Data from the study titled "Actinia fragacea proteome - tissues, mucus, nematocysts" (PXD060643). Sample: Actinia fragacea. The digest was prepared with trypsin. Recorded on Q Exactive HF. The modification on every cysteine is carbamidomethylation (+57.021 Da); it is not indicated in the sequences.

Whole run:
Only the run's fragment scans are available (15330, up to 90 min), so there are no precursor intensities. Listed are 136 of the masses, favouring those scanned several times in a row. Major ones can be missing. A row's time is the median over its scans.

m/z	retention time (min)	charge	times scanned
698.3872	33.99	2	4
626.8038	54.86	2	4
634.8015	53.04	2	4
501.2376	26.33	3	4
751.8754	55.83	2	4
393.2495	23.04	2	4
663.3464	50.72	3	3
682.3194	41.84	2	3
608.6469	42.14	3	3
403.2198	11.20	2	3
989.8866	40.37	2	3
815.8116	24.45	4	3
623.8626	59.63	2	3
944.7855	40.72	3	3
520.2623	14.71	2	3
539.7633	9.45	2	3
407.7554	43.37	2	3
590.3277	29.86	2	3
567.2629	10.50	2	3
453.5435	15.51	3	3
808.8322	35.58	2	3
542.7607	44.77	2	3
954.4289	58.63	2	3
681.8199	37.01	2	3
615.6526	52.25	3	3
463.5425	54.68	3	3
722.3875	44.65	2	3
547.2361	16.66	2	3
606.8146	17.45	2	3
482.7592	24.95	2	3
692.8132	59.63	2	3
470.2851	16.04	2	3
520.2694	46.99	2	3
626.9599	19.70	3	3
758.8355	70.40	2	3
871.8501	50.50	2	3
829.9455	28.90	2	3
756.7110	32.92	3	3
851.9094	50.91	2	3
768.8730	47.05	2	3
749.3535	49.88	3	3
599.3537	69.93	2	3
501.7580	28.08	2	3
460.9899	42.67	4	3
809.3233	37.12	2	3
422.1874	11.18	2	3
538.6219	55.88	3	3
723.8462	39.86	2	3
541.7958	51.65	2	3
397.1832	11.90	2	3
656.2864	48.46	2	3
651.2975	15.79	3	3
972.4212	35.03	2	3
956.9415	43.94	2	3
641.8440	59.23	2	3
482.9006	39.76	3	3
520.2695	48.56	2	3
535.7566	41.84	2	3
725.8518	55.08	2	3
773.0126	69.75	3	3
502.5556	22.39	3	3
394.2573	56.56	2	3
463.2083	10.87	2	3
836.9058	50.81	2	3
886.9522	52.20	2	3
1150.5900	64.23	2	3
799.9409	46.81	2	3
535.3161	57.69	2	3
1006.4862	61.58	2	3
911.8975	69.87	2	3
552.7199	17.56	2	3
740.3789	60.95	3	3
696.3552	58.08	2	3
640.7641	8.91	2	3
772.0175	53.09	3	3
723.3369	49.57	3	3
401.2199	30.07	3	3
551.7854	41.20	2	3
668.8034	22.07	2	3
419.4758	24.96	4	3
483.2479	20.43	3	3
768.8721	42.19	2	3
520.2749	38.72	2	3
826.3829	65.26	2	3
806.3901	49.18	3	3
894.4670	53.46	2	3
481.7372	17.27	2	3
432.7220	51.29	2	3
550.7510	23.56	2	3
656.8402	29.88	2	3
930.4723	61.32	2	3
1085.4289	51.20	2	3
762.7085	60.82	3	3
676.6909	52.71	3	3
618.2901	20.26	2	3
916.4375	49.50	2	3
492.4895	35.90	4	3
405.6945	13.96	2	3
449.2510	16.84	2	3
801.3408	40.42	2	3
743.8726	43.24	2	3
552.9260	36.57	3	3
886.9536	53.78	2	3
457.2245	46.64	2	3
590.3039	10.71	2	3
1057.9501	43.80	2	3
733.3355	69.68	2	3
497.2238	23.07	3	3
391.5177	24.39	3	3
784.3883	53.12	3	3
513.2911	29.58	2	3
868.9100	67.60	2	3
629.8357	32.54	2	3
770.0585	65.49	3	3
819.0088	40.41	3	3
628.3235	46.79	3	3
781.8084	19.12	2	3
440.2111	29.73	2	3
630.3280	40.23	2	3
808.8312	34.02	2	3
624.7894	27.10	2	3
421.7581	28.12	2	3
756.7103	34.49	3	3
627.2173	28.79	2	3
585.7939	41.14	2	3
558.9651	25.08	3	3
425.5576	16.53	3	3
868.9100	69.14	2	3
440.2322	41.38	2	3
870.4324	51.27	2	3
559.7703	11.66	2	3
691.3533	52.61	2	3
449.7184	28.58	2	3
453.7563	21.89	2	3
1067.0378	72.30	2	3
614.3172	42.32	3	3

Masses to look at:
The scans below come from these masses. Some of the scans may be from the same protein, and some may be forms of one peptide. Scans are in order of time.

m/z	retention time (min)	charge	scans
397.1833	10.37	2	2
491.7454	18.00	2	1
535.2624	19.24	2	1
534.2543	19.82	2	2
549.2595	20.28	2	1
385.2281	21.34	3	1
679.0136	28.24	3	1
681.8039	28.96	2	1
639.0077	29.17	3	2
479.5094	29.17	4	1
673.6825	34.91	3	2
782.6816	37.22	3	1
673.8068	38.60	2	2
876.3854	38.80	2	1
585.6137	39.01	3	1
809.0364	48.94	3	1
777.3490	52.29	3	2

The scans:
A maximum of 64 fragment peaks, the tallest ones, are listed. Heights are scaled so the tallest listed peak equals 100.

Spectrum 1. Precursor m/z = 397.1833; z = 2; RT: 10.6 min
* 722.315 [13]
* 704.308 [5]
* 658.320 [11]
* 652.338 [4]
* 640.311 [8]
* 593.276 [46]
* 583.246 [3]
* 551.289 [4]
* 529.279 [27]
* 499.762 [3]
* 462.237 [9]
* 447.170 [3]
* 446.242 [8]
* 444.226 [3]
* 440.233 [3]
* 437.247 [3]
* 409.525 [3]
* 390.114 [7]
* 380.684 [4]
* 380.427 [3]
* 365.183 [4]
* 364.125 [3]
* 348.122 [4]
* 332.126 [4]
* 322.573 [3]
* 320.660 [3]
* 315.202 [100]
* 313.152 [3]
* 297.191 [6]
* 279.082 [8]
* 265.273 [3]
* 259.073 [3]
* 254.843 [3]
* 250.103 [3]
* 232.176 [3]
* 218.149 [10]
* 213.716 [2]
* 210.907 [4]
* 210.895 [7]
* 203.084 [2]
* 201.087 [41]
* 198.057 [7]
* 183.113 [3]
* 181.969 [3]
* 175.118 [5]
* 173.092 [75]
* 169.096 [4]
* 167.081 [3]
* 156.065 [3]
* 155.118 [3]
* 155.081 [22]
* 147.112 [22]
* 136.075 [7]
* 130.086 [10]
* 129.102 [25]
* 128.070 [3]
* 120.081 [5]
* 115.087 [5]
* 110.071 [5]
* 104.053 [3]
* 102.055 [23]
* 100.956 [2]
Assigned peaks:
y1 +K 147.112
y2 +A 218.149
y3 +P 315.202
y4 +M(+15.99) 462.237
y5 +M 593.276
y6 +E 722.315
b2 +AE 201.087
b3 +M 332.126
y1-H2O 129.102
y1-NH3 130.086
y3-H2O 297.191
y4-H2O 444.226
y5-CH4SO 529.279
y6-CH4SO 658.320
y6-H2O 704.308
a2 173.092
precursor-CH4SO++ 365.183
internal PA 169.096
internal MM(+15.99) 279.082
internal MM(+15.99)PA 447.170
immonium E 102.055
immonium M 104.053
Match: AEMM(+15.99)PAK (confidence 0.90) or AEM(+15.99)MPAK (confidence 0.05)
The peaks do not settle the modification site.

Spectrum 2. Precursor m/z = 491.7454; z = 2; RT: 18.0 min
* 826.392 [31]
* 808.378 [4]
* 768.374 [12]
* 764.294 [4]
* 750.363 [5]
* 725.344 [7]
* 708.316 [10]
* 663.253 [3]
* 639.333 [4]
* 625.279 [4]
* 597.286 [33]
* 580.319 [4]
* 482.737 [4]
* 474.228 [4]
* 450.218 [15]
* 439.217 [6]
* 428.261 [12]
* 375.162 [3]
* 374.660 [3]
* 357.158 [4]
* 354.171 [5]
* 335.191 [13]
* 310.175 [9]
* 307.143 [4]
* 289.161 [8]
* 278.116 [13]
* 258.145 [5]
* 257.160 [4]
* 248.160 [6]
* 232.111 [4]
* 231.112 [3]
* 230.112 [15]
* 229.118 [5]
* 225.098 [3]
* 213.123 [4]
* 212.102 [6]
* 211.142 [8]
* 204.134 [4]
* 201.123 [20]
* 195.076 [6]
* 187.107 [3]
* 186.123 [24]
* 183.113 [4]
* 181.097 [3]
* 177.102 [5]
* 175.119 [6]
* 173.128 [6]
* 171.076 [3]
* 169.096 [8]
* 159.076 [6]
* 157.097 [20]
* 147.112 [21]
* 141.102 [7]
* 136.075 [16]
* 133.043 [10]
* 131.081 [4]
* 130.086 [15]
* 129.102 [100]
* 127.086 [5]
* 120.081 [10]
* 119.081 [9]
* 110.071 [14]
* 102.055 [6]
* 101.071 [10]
Assigned peaks:
y1 +K 147.112
y2 +T 248.160
y3 +S 335.191
y4 +D 450.218
y5 +F 597.286
y6 +Q 725.344
y7 +T 826.392
b2 +GV 157.097
b3 +T 258.145
y1-NH3 130.086
y6-NH3 708.316
y6-H2O++ 354.171
y7-H2O 808.378
a2 129.102
precursor-H2O++ 482.737
internal VT-CO 173.128
internal VT-H2O 183.113
internal VT 201.123
internal TQ-H2O 212.102
internal TQ 230.112
immonium Q 101.071
immonium F 120.081
Match: GVTQFDSTK (confidence 0.99)

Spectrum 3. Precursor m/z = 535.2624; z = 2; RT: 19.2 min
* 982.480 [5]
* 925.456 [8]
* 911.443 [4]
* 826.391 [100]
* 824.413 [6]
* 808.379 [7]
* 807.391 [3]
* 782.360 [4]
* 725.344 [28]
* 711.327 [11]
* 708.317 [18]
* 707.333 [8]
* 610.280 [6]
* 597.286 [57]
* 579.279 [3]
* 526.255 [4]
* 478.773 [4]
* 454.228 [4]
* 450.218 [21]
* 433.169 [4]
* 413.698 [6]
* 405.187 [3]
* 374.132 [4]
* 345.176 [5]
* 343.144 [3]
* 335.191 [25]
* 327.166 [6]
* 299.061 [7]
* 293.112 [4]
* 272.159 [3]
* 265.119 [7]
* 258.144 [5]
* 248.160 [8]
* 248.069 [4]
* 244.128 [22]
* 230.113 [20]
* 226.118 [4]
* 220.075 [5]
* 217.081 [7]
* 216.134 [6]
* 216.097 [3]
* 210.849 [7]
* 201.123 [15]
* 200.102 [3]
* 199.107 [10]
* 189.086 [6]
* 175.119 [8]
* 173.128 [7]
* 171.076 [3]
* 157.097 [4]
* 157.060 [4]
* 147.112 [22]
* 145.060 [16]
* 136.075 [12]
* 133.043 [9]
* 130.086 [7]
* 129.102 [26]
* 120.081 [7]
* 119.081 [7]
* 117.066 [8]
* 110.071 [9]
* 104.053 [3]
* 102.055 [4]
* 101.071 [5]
Against scan 2, the neutral mass is about 87.03 Da heavier. The peaks in common include that scan's y1, y2, y3, y4, y5, y6 and y7. Moved by the same mass: that scan's b2 to 244.128 (b3 here), b3 to 345.176 (b4 here).
Assigned peaks:
y1 +K 147.112
y2 +T 248.160
y3 +S 335.191
y4 +D 450.218
y5 +F 597.286
y6 +Q 725.344
y7 +T 826.391
y7++ 413.698
y8 +V 925.456
y9 +G 982.480
b2 +SG 145.060
b3 +V 244.128
b4 +T 345.176
y1-H2O 129.102
y1-NH3 130.086
y5-H2O 579.279
y6-H2O 707.333
y6-NH3 708.317
y7-H2O 808.379
y7-NH3++ 405.187
y8-H2O++ 454.228
b3-H2O 226.118
b4-H2O 327.166
a2 117.066
a3 216.134
precursor-H2O++ 526.255
internal GV 157.097
internal ST-H2O 171.076
internal VT-CO 173.128
internal ST 189.086
internal VT 201.123
internal TQ 230.113
internal GVT 258.144
immonium Q 101.071
immonium F 120.081
Match: SGVTQFDSTK (confidence 0.99)

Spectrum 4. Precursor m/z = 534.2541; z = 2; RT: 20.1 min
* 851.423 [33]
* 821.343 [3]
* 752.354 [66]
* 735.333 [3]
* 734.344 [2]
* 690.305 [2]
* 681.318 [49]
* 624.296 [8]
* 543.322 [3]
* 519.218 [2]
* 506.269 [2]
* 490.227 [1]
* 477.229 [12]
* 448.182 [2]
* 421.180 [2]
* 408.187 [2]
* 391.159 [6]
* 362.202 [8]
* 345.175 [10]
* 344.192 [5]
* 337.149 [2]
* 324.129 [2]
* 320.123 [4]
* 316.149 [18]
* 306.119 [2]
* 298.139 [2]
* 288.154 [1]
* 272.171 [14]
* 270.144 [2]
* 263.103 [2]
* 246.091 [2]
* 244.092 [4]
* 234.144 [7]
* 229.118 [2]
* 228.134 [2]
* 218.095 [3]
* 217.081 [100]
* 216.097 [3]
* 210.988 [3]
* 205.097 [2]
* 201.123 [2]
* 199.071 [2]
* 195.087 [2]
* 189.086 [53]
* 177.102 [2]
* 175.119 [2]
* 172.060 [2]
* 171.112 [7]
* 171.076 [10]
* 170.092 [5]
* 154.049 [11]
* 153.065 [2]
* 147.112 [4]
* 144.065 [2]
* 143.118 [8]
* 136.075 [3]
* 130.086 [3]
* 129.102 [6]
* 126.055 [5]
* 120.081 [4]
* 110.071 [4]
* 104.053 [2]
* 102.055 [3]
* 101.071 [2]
Assigned peaks:
y1 +K 147.112
y2 +S 234.144
y3 +Q 362.202
y4 +D 477.229
y5 +F 624.296
y6 +G 681.318
y7 +A 752.354
y8 +V 851.423
b2 +SE 217.081
b3 +V 316.149
y1-H2O 129.102
y1-NH3 130.086
y3-H2O 344.192
y3-NH3 345.175
y7-H2O 734.344
y7-NH3 735.333
b2-H2O 199.071
b3-H2O 298.139
a2 189.086
a3 288.154
internal VA-CO 143.118
internal VA 171.112
internal GF-CO 177.102
internal EV-CO 201.123
internal GF 205.097
internal QS 216.097
internal VAG 228.134
internal EV 229.118
internal DQ 244.092
internal FD 263.103
internal GFD 320.123
internal FDQ 391.159
internal GFDQ 448.182
immonium Q 101.071
immonium E 102.055
immonium F 120.081
Match: SEVAGFDQSK (confidence 0.99)

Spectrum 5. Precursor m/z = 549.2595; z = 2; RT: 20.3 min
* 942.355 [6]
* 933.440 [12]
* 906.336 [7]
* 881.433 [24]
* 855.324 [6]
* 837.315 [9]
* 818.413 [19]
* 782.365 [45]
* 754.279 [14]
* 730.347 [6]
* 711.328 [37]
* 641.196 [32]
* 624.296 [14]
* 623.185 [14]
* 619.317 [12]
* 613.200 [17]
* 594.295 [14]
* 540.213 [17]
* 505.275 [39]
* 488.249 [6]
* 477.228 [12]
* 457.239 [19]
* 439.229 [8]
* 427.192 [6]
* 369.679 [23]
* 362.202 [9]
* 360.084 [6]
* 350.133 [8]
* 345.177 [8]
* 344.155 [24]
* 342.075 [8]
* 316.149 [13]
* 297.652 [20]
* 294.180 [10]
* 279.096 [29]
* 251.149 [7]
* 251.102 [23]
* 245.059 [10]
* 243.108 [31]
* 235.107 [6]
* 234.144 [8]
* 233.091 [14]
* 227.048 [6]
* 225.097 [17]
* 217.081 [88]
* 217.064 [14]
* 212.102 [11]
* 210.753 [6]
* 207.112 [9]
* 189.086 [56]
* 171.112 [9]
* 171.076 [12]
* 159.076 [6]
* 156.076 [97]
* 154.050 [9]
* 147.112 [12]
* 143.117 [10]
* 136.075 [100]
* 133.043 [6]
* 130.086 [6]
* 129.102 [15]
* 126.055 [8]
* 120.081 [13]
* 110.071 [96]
Assigned peaks:
y1 +K 147.112
y2 +S 234.144
y3 +Q 362.202
y4 +D 477.228
y5 +F 624.296
y6 +S 711.328
y7 +A 782.365
y8 +V 881.433
b2 +SE 217.081
b3 +V 316.149
y1-H2O 129.102
y1-NH3 130.086
y3-NH3 345.177
a2 189.086
internal SFD 350.133
immonium F 120.081
Match: SEVASFDQSK (confidence 0.99)

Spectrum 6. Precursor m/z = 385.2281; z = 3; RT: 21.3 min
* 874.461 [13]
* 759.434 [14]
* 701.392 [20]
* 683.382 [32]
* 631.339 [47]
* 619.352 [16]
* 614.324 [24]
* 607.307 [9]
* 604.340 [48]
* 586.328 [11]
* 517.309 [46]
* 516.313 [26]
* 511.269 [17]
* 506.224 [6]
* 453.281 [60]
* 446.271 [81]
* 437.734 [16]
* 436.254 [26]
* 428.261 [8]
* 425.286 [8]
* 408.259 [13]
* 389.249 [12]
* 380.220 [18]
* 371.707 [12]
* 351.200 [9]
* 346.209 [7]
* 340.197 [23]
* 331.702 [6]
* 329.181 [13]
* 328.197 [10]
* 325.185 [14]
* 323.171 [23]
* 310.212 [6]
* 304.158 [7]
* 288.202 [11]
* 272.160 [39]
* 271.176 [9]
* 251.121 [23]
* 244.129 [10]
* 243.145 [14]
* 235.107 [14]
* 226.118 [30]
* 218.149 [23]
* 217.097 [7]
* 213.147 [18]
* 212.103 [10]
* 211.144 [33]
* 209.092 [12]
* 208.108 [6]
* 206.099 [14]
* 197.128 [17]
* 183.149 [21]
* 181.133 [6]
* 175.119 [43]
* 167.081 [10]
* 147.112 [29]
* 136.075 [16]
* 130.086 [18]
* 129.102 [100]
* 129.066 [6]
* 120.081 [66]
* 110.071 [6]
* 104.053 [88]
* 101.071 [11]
Assigned peaks:
y1 +R 175.119
y2 +L 288.202
y3 +T 389.249
y4 +G 446.271
y5 +A 517.309
y6 +S 604.340
y7 +P 701.392
y7++ 351.200
b2 +KN 243.145
b3 +P 340.197
b4 +L 453.281
y2-NH3 271.176
y4-H2O 428.261
y6-H2O 586.328
y7-H2O 683.382
b2-NH3 226.118
b3-NH3 323.171
b4-NH3 436.254
b6-H2O 619.352
a4 425.286
internal GTL 272.160
internal NPL 325.185
Match: KNPLPSAGTLR (confidence 0.99)

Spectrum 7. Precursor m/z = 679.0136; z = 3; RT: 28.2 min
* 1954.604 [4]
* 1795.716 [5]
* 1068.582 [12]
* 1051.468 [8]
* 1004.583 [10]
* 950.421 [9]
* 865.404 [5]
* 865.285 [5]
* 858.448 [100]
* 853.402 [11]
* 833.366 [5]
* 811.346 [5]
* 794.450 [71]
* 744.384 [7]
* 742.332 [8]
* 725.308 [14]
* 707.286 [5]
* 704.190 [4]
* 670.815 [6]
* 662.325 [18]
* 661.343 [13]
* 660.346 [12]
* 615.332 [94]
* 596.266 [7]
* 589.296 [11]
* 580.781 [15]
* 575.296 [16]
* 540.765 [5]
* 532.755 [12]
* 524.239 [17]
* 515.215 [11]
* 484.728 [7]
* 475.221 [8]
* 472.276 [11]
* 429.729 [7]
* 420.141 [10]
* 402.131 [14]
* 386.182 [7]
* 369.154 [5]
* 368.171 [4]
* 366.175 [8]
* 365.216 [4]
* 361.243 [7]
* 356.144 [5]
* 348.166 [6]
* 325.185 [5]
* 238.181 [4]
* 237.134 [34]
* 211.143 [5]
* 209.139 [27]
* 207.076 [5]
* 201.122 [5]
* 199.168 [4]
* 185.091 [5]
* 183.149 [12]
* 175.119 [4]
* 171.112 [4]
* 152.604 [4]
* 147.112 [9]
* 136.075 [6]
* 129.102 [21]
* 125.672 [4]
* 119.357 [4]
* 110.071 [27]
Assigned peaks:
y1 +R 175.119
y5 660.346
y7 +PT 858.448
y7++ 429.729
y9 +PL 1068.582
b2 +HV 237.134
b3 +E 366.175
b5 +TE 596.266
b6 +E 725.308
b7 +K 853.402
b9++ +NP 532.755
b10++ +L 589.296
y7-CH4SO 794.450
y9-CH4SO 1004.583
b3-H2O 348.166
b8-NH3 950.421
b8-H2O++ 475.221
b9-NH3++ 524.239
b10-NH3++ 580.781
b15-H2O++ 865.404
a2 209.139
internal PL-CO 183.149
internal PL 211.143
internal NPL 325.185
immonium H 110.071
Match: HVETEEKNPLPTPQM(+15.99)LR (confidence 0.99)

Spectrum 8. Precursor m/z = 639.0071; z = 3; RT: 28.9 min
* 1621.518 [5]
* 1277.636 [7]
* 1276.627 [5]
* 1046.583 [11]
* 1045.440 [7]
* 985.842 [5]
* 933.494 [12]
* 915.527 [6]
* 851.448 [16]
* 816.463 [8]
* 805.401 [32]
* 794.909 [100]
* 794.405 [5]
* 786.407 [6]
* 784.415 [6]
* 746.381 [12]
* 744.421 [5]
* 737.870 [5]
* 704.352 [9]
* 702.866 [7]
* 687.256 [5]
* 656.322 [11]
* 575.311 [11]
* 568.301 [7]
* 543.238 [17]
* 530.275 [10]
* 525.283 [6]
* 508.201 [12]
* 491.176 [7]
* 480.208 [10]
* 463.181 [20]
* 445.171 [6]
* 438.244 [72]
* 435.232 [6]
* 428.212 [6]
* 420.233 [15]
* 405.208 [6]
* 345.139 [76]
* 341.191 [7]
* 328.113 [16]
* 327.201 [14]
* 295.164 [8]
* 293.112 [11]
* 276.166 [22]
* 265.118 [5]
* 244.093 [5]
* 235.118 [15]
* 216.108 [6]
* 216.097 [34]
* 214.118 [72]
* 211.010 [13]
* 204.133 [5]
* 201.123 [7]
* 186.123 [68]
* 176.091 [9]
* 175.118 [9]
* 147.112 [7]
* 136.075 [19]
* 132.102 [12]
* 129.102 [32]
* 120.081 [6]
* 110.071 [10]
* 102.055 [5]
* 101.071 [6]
Assigned peaks:
y1 +R 175.118
y2 +T 276.166
y3 +E 405.208
y5 +AV 575.311
y6 +E 704.352
y7 +T 805.401
y8 +K 933.494
y9 +I 1046.583
y11 +DD 1276.627
y12++ +K 702.866
y13++ +S 746.381
y14++ +P 794.909
y14+++ 530.275
y15++ +I 851.448
b2 +NV 214.118
b3 +I 327.201
y13-NH3++ 737.870
a2 186.123
internal PSKD 428.212
internal PSKDD 543.238
internal PSKDDI 656.322
immonium E 102.055
y11 isotope 1277.636
Match: NVIPSKDDIKTEAVETR (confidence 0.99)

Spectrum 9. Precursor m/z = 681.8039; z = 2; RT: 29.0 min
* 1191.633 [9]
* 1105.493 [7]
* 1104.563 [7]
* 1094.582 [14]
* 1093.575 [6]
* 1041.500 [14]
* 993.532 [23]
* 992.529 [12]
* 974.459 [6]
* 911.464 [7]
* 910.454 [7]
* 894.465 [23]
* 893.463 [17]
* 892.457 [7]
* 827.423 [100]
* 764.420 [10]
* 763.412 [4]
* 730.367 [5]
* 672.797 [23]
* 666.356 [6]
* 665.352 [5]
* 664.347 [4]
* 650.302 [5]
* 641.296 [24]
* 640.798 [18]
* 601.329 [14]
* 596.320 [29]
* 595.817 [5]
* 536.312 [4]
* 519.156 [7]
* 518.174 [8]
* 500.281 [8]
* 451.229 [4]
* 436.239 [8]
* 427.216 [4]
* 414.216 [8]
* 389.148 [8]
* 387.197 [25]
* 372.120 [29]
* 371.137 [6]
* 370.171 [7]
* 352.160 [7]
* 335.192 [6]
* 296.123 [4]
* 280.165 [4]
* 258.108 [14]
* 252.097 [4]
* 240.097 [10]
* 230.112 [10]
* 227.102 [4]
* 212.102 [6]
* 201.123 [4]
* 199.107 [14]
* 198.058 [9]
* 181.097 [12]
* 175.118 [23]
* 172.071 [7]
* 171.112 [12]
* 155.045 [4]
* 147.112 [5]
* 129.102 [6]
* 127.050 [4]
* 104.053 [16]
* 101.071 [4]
Assigned peaks:
y1 +R 175.118
y3 +PD 387.197
y4 +L 500.281
y5 +T 601.329
y6 +E 730.367
y7 +P 827.423
y7++ 414.216
y8 +M(+15.99) 974.459
y9 +M 1105.493
b2 +QE 258.108
b3 +M 389.148
y3-NH3 370.171
y8-CH4SO 910.454
y9-CH4SO 1041.500
b2-H2O 240.097
b3-H2O 371.137
b3-NH3 372.120
b4-H2O 518.174
b4-NH3 519.156
a1 101.071
a2 230.112
precursor-H2O++ 672.797
internal PE-CO 199.107
internal PE 227.102
internal TLPD 427.216
immonium M 104.053
y8-CH4SO isotope 911.464
Match: QEMM(+15.99)PETLPDR (confidence 0.99)
Looks chimeric with: GNPTVEVEVTTSK, charge 2, m/z 680.85; its peaks: y1 147.112, b2 172.071, y3 335.192, y4 436.239, y6 664.347, y7 763.412, y8 892.457

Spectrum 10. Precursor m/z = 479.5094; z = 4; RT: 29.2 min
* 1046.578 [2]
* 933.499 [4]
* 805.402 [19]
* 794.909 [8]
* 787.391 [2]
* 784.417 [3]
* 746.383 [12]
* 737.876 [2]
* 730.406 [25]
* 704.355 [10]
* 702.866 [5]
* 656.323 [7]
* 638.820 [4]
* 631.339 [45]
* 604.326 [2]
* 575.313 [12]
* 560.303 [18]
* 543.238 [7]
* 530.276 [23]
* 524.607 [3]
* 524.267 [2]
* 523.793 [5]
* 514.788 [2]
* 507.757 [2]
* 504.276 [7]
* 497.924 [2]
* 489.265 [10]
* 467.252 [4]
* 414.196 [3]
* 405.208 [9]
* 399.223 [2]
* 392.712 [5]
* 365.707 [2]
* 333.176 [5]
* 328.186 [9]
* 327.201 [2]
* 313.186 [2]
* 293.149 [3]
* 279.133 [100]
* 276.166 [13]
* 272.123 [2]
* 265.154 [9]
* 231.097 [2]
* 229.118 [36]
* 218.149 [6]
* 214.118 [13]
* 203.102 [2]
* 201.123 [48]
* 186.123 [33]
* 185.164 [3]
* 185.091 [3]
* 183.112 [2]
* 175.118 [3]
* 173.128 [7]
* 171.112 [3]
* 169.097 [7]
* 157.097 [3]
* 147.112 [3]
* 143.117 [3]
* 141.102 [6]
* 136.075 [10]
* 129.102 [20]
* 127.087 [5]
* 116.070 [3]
The same neutral mass as scan 8, at another charge and at about the same time. Recurring here: scan 8's y6, y7, y8, y9, y12++, y13++, y14++ and y14+++.
Assigned peaks:
y1 +R 175.118
y2 +T 276.166
y3 +E 405.208
y4 +V 504.276
y5 +A 575.313
y6 +E 704.355
y7 +T 805.402
y8 +K 933.499
y8++ 467.252
y9 +I 1046.578
y9++ 523.793
y11++ +DD 638.820
y12++ +K 702.866
y13++ +S 746.383
y13+++ 497.924
y14++ +P 794.909
y14+++ 530.276
b2 +NV 214.118
b3 +I 327.201
y7-H2O 787.391
y9-H2O++ 514.788
y13-NH3++ 737.876
a2 186.123
internal PSK 313.186
internal PSKDD 543.238
internal PSKDDI 656.323
Match: NVIPSKDDIKTEAVETR (confidence 0.99)

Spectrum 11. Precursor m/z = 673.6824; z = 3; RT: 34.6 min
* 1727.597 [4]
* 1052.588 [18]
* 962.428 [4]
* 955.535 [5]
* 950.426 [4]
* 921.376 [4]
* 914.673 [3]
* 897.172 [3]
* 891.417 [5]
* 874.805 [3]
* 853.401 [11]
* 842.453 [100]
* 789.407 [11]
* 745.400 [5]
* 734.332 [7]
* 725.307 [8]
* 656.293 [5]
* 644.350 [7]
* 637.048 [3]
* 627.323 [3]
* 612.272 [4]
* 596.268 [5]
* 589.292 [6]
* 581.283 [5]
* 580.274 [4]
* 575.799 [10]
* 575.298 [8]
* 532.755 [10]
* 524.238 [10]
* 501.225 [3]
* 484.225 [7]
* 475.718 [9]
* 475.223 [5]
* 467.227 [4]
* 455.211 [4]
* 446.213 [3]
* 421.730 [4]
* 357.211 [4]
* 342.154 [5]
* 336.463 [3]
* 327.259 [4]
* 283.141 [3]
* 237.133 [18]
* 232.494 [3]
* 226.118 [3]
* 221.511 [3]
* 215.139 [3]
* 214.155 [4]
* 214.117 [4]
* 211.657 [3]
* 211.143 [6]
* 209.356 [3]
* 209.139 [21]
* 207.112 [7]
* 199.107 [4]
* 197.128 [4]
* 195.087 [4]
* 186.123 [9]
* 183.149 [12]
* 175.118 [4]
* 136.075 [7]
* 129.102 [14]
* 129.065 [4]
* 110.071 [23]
Against scan 7, the neutral mass is about 15.99 Da lighter. Recurring here: that scan's b2, b5, b6, b7, b9++, b10++ and y1. Shifted by that mass, divided by the ion's charge: that scan's y5 to 644.350, y7 to 842.453, y7++ to 421.730, y9 to 1052.588.
Assigned peaks:
y1 +R 175.118
y5 644.350
y6 +T 745.400
y7 +P 842.453
y7++ 421.730
y8 +L 955.535
y9 +P 1052.588
b2 +HV 237.133
b4 +ET 467.227
b5 +E 596.268
b6 +E 725.307
b7 +K 853.401
b8++ +N 484.225
b9++ +P 532.755
b10++ +L 589.292
y5-NH3 627.323
b8-NH3 950.426
b8-H2O++ 475.223
b8-NH3++ 475.718
b9-NH3++ 524.238
a2 209.139
internal PL-CO 183.149
internal PT 199.107
internal PL 211.143
internal PQ 226.118
internal EEKN 501.225
immonium H 110.071
Match: HVETEEKNPLPTPQMLR (confidence 0.99)

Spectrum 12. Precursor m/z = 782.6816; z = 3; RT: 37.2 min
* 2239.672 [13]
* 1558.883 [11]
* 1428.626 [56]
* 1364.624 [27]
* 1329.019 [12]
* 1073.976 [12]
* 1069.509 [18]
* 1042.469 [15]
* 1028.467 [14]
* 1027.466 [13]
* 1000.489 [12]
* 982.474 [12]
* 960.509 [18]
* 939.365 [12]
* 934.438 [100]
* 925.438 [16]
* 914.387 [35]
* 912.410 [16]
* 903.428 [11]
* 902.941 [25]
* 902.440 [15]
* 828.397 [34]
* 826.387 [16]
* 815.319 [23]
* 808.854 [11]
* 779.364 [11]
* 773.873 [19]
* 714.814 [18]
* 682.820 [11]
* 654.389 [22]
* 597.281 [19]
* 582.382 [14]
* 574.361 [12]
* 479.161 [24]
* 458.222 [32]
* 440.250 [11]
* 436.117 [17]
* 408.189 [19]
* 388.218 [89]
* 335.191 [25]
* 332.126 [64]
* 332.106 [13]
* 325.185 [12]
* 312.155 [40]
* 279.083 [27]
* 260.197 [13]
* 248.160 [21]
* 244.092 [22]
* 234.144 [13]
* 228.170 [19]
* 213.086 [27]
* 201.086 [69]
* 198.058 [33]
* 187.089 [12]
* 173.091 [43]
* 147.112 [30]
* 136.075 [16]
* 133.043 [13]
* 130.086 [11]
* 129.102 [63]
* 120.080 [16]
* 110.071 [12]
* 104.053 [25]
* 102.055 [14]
Relative to scan 3, the neutral mass is about 1276.51 Da heavier. The peaks in common include scan 3's y1, y2, y3, y5, y7 and y9.
Assigned peaks:
y1 +K 147.112
y2 +T 248.160
y3 +S 335.191
y5 +FD 597.281
y7 +TQ 826.387
y9 +GV 982.474
y10 +S 1069.509
y13 +PDM(+15.99) 1428.626
y13++ 714.814
y15++ +VK 828.397
y17++ +PD 934.438
b2 +AE 201.086
b3 +M 332.126
b4 +M(+15.99) 479.161
y1-H2O 129.102
y1-NH3 130.086
y13-CH4SO 1364.624
y13-CH4SO++ 682.820
y17-CH4SO++ 902.440
y17-H2O++ 925.438
a2 173.091
internal PD 213.086
internal VK 228.170
internal MM(+15.99) 279.083
internal PDV 312.155
internal PDVK 440.250
immonium E 102.055
immonium M 104.053
immonium F 120.080
y17-CH4SO++ isotope 902.941
Match: AEMM(+15.99)PDVKPDM(+15.99)SGVTQFDSTK (confidence 0.98)

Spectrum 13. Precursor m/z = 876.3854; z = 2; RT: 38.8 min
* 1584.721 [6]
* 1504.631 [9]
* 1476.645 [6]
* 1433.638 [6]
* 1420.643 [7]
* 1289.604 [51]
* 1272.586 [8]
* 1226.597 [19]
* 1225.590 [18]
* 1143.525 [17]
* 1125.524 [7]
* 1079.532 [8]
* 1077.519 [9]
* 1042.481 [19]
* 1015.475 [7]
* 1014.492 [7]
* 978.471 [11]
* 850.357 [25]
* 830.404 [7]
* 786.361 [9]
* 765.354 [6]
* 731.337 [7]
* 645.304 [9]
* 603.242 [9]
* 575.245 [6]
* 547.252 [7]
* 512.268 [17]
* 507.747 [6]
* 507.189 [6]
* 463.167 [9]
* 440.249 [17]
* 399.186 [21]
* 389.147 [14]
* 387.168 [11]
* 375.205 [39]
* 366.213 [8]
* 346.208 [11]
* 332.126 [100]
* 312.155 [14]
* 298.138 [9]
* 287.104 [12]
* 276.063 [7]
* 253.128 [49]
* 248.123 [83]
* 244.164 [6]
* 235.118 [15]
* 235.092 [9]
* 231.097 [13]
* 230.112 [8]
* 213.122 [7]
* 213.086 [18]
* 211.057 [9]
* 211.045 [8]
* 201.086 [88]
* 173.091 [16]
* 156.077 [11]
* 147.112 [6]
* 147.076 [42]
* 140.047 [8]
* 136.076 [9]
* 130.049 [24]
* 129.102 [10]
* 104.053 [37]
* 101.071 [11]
Assigned peaks:
y1 +Q 147.076
y2 +T 248.123
y8 850.357
y10 +VK 1077.519
y12 +PD 1289.604
y12++ 645.304
y13 +M 1420.643
b2 +AE 201.086
b3 +M 332.126
b4 +M 463.167
b14 1504.631
y1-NH3 130.049
y2-H2O 230.112
y2-NH3 231.097
y8-CH4SO 786.361
y12-NH3 1272.586
a2 173.091
a14 1476.645
internal PD 213.086
internal PDV 312.155
internal PDVK 440.249
internal PDM(+15.99)SGV 603.242
immonium Q 101.071
immonium M 104.053
Match: AEMMPDVKPDM(+15.99)SGVTQ (confidence 0.85) or AEMMPDVKP(+15.99)DMSGVTQ (confidence 0.15)
The peaks do not settle the modification site.

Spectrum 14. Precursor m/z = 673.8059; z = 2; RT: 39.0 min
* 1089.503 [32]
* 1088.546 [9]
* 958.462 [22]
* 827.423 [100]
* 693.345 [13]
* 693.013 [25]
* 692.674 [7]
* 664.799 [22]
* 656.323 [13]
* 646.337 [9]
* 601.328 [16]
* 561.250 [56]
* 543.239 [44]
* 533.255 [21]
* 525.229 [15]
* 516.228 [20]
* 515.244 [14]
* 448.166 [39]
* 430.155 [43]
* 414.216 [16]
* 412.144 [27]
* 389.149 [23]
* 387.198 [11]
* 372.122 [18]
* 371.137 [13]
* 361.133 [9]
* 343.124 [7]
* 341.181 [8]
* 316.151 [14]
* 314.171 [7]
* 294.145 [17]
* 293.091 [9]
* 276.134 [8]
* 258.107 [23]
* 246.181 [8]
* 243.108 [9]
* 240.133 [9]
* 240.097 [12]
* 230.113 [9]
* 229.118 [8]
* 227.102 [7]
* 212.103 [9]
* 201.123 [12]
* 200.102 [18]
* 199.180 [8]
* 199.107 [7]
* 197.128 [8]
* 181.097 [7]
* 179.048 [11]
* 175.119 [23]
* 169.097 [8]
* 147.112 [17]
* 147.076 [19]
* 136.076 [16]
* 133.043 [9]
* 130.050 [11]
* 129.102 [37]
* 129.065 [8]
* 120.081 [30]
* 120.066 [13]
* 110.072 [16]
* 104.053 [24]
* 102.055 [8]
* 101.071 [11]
Compared with scan 9, the neutral mass is about 16.00 Da lighter. Shared peaks include that scan's b2, b3, y1, y3, y5, y7 and y7++. Shifted by that mass: that scan's y8 to 958.462, y9 to 1089.503.
Assigned peaks:
y1 +R 175.119
y3 +PD 387.198
y5 +TL 601.328
y7 +PE 827.423
y7++ 414.216
y8 +M 958.462
y9 +M 1089.503
b2 +QE 258.107
b3 +M 389.149
b2-H2O 240.097
b3-H2O 371.137
b3-NH3 372.122
a1 101.071
a2 230.113
precursor-H2O++ 664.799
immonium E 102.055
immonium M 104.053
Match: QEMMPETLPDR (confidence 0.99)

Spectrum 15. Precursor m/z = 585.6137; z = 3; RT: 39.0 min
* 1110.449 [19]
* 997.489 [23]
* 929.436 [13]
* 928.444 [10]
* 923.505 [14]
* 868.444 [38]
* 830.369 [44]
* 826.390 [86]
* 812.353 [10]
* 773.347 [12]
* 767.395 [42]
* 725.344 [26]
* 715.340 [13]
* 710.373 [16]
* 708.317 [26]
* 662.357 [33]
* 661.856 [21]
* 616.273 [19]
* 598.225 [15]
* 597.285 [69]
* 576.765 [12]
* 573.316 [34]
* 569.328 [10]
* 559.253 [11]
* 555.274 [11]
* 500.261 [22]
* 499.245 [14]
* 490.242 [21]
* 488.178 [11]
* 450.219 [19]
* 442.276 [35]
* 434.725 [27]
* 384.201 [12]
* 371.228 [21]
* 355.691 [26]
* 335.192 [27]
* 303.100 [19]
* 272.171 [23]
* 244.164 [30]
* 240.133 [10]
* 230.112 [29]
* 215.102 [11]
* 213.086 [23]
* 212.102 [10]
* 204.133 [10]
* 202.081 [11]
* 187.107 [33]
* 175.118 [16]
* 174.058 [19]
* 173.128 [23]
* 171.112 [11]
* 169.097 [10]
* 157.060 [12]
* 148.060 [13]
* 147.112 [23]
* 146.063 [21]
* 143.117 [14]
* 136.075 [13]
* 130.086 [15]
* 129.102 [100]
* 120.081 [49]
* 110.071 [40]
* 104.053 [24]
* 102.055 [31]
Against scan 3, the neutral mass is about 685.31 Da heavier. Shared peaks include that scan's y1, y3, y4, y5, y6 and y7. Moved by the same mass: scan 3's b2 to 830.369 (b8 here), b3 to 929.436 (b9 here).
Assigned peaks:
y1 +K 147.112
y3 +ST 335.192
y4 +D 450.219
y5 +F 597.285
y6 +Q 725.344
y7 +T 826.390
b2 +DV 215.102
b5 +KPD 555.274
b7 +MS 773.347
b8 +G 830.369
b9 +V 929.436
y1-H2O 129.102
y1-NH3 130.086
y6-NH3 708.317
b8-H2O 812.353
a2 187.107
internal PDMSG 488.178
immonium M 104.053
immonium F 120.081
Match: DVKPDMSGVTQFDSTK (confidence 0.99)

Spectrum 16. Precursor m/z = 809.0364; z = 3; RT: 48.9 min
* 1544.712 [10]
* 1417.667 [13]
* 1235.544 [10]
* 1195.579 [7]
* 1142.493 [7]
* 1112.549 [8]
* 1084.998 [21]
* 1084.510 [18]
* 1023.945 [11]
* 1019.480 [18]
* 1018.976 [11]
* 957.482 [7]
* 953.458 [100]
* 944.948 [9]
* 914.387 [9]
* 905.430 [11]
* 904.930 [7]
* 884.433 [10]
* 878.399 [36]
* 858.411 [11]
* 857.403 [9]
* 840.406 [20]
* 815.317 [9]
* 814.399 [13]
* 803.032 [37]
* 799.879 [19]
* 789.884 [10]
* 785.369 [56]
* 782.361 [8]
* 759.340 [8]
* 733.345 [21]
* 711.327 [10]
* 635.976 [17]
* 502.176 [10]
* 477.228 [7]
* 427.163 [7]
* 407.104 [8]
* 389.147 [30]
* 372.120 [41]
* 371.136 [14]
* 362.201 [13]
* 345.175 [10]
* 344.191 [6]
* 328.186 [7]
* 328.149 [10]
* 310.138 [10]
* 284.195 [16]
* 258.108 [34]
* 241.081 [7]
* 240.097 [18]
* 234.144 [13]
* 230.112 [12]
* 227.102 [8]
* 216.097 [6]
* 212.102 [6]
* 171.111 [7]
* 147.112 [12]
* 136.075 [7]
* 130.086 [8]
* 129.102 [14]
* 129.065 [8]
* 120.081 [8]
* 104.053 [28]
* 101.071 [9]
Against scan 14, the neutral mass is about 1078.49 Da heavier. Recurring here: that scan's b2 and b3. Shifted by that mass, divided by the ion's charge: that scan's y7++ to 953.458 (y17++ here).
Assigned peaks:
y1 +K 147.112
y2 +S 234.144
y3 +Q 362.201
y4 +D 477.228
y6 +SF 711.327
y7 +A 782.361
y13++ 733.345
y14++ +L 789.884
y15++ +T 840.406
y16++ +E 904.930
y17++ +P 953.458
y18++ +M 1018.976
b2 +QE 258.108
b3 +M 389.147
y1-H2O 129.102
y1-NH3 130.086
y3-H2O 344.191
y3-NH3 345.175
y17-NH3++ 944.948
b2-H2O 240.097
b2-NH3 241.081
b3-H2O 371.136
b3-NH3 372.120
b4-H2O 502.176
b18-NH3++ 1023.945
a1 101.071
a2 230.112
precursor-H2O+++ 803.032
internal VA 171.111
internal QS 216.097
internal PE 227.102
internal PET-H2O 310.138
internal PET 328.149
immonium M 104.053
immonium F 120.081
y16++ isotope 905.430
y18++ isotope 1019.480
Match: QEMMPETLPDRSEVASFDQSK (confidence 0.99)

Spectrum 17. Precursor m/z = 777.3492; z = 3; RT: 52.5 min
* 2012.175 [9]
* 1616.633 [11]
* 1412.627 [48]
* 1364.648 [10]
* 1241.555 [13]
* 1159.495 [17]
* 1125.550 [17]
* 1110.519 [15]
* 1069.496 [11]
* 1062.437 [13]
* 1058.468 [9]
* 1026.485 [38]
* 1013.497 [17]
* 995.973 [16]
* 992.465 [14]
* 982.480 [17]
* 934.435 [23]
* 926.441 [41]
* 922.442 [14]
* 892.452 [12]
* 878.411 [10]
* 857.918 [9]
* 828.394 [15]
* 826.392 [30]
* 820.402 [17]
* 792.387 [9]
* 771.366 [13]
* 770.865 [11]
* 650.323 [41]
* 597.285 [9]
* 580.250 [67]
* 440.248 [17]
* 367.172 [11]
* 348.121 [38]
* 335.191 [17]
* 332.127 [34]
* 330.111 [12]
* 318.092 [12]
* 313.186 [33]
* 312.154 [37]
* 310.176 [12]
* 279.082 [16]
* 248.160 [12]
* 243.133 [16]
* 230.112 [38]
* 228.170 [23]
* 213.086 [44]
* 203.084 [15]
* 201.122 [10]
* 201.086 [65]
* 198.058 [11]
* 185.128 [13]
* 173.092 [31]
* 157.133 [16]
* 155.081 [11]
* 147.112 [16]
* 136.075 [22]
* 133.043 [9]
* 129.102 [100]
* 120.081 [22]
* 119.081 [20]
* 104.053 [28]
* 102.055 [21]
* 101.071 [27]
Against scan 12, this peptide measures about 16.00 Da lighter. Shared peaks include that scan's b2, y1, y2, y3, y5, y7 and y9. Shifted by that mass, divided by the ion's charge: scan 12's y13 to 1412.627, y15++ to 820.402, y17++ to 926.441.
Assigned peaks:
y1 +K 147.112
y2 +T 248.160
y3 +S 335.191
y5 +FD 597.285
y7 +TQ 826.392
y9 +GV 982.480
y13 1412.627
y14++ +K 770.865
y15++ +V 820.402
y17++ +PD 926.441
b2 +AE 201.086
b3 +M(+15.99) 348.121
y1-H2O 129.102
b3-H2O 330.111
a2 173.092
internal PDV 312.154
internal PDVK 440.248
immonium Q 101.071
immonium E 102.055
immonium M 104.053
immonium F 120.081
y14++ isotope 771.366
Match: AEM(+15.99)MPDVKPDMSGVTQFDSTK (confidence 0.90) or AEMM(+15.99)PDVKPDMSGVTQFDSTK (confidence 0.05)
The peaks do not settle the modification site.

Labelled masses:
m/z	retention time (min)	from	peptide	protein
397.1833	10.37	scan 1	AEMM(+15.99)PAK (site uncertain)	Microtubule-associated protein futsch-like (A0A6P8ICI1)
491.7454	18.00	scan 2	GVTQFDSTK	Microtubule-associated protein futsch-like (A0A6P8ICI1)
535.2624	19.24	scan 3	SGVTQFDSTK	Microtubule-associated protein futsch-like (A0A6P8ICI1)
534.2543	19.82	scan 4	SEVAGFDQSK	Microtubule-associated protein futsch-like (A0A6P8ICI1)
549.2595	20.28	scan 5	SEVASFDQSK	Microtubule-associated protein futsch-like (A0A6P8ICI1)
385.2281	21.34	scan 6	KNPLPSAGTLR	Microtubule-associated protein futsch-like (A0A6P8ICI1)
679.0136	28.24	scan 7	HVETEEKNPLPTPQM(+15.99)LR	Microtubule-associated protein futsch-like (A0A6P8ICI1)
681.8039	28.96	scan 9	QEMM(+15.99)PETLPDR	Microtubule-associated protein futsch-like (A0A6P8ICI1)
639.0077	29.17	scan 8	NVIPSKDDIKTEAVETR	Microtubule-associated protein futsch-like (A0A6P8ICI1)
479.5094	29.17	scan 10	NVIPSKDDIKTEAVETR	Microtubule-associated protein futsch-like (A0A6P8ICI1)
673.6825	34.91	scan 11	HVETEEKNPLPTPQMLR	Microtubule-associated protein futsch-like (A0A6P8ICI1)
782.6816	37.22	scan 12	AEMM(+15.99)PDVKPDM(+15.99)SGVTQFDSTK	Microtubule-associated protein futsch-like (A0A6P8ICI1)
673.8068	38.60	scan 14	QEMMPETLPDR	Microtubule-associated protein futsch-like (A0A6P8ICI1)
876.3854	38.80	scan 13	AEMMPDVKPDM(+15.99)SGVTQ (site uncertain)	Microtubule-associated protein futsch-like (A0A6P8ICI1)
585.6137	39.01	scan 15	DVKPDMSGVTQFDSTK	Microtubule-associated protein futsch-like (A0A6P8ICI1)
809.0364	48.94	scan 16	QEMMPETLPDRSEVASFDQSK	Microtubule-associated protein futsch-like (A0A6P8ICI1)
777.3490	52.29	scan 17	AEM(+15.99)MPDVKPDMSGVTQFDSTK (site uncertain)	Microtubule-associated protein futsch-like (A0A6P8ICI1)

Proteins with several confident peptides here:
- Scans 1, 2, 3, 4, 5, 6, 7, 8, 9, 10, 11, 12, 13, 14, 15, 16 and 17: 13 peptides of Microtubule-associated protein futsch-like (LOC116298974, A0A6P8ICI1, Actinia tenebrosa). These scans cover residues 115-135, 174-197, 202-211, 256-287 and 297-313 of its 348 residues.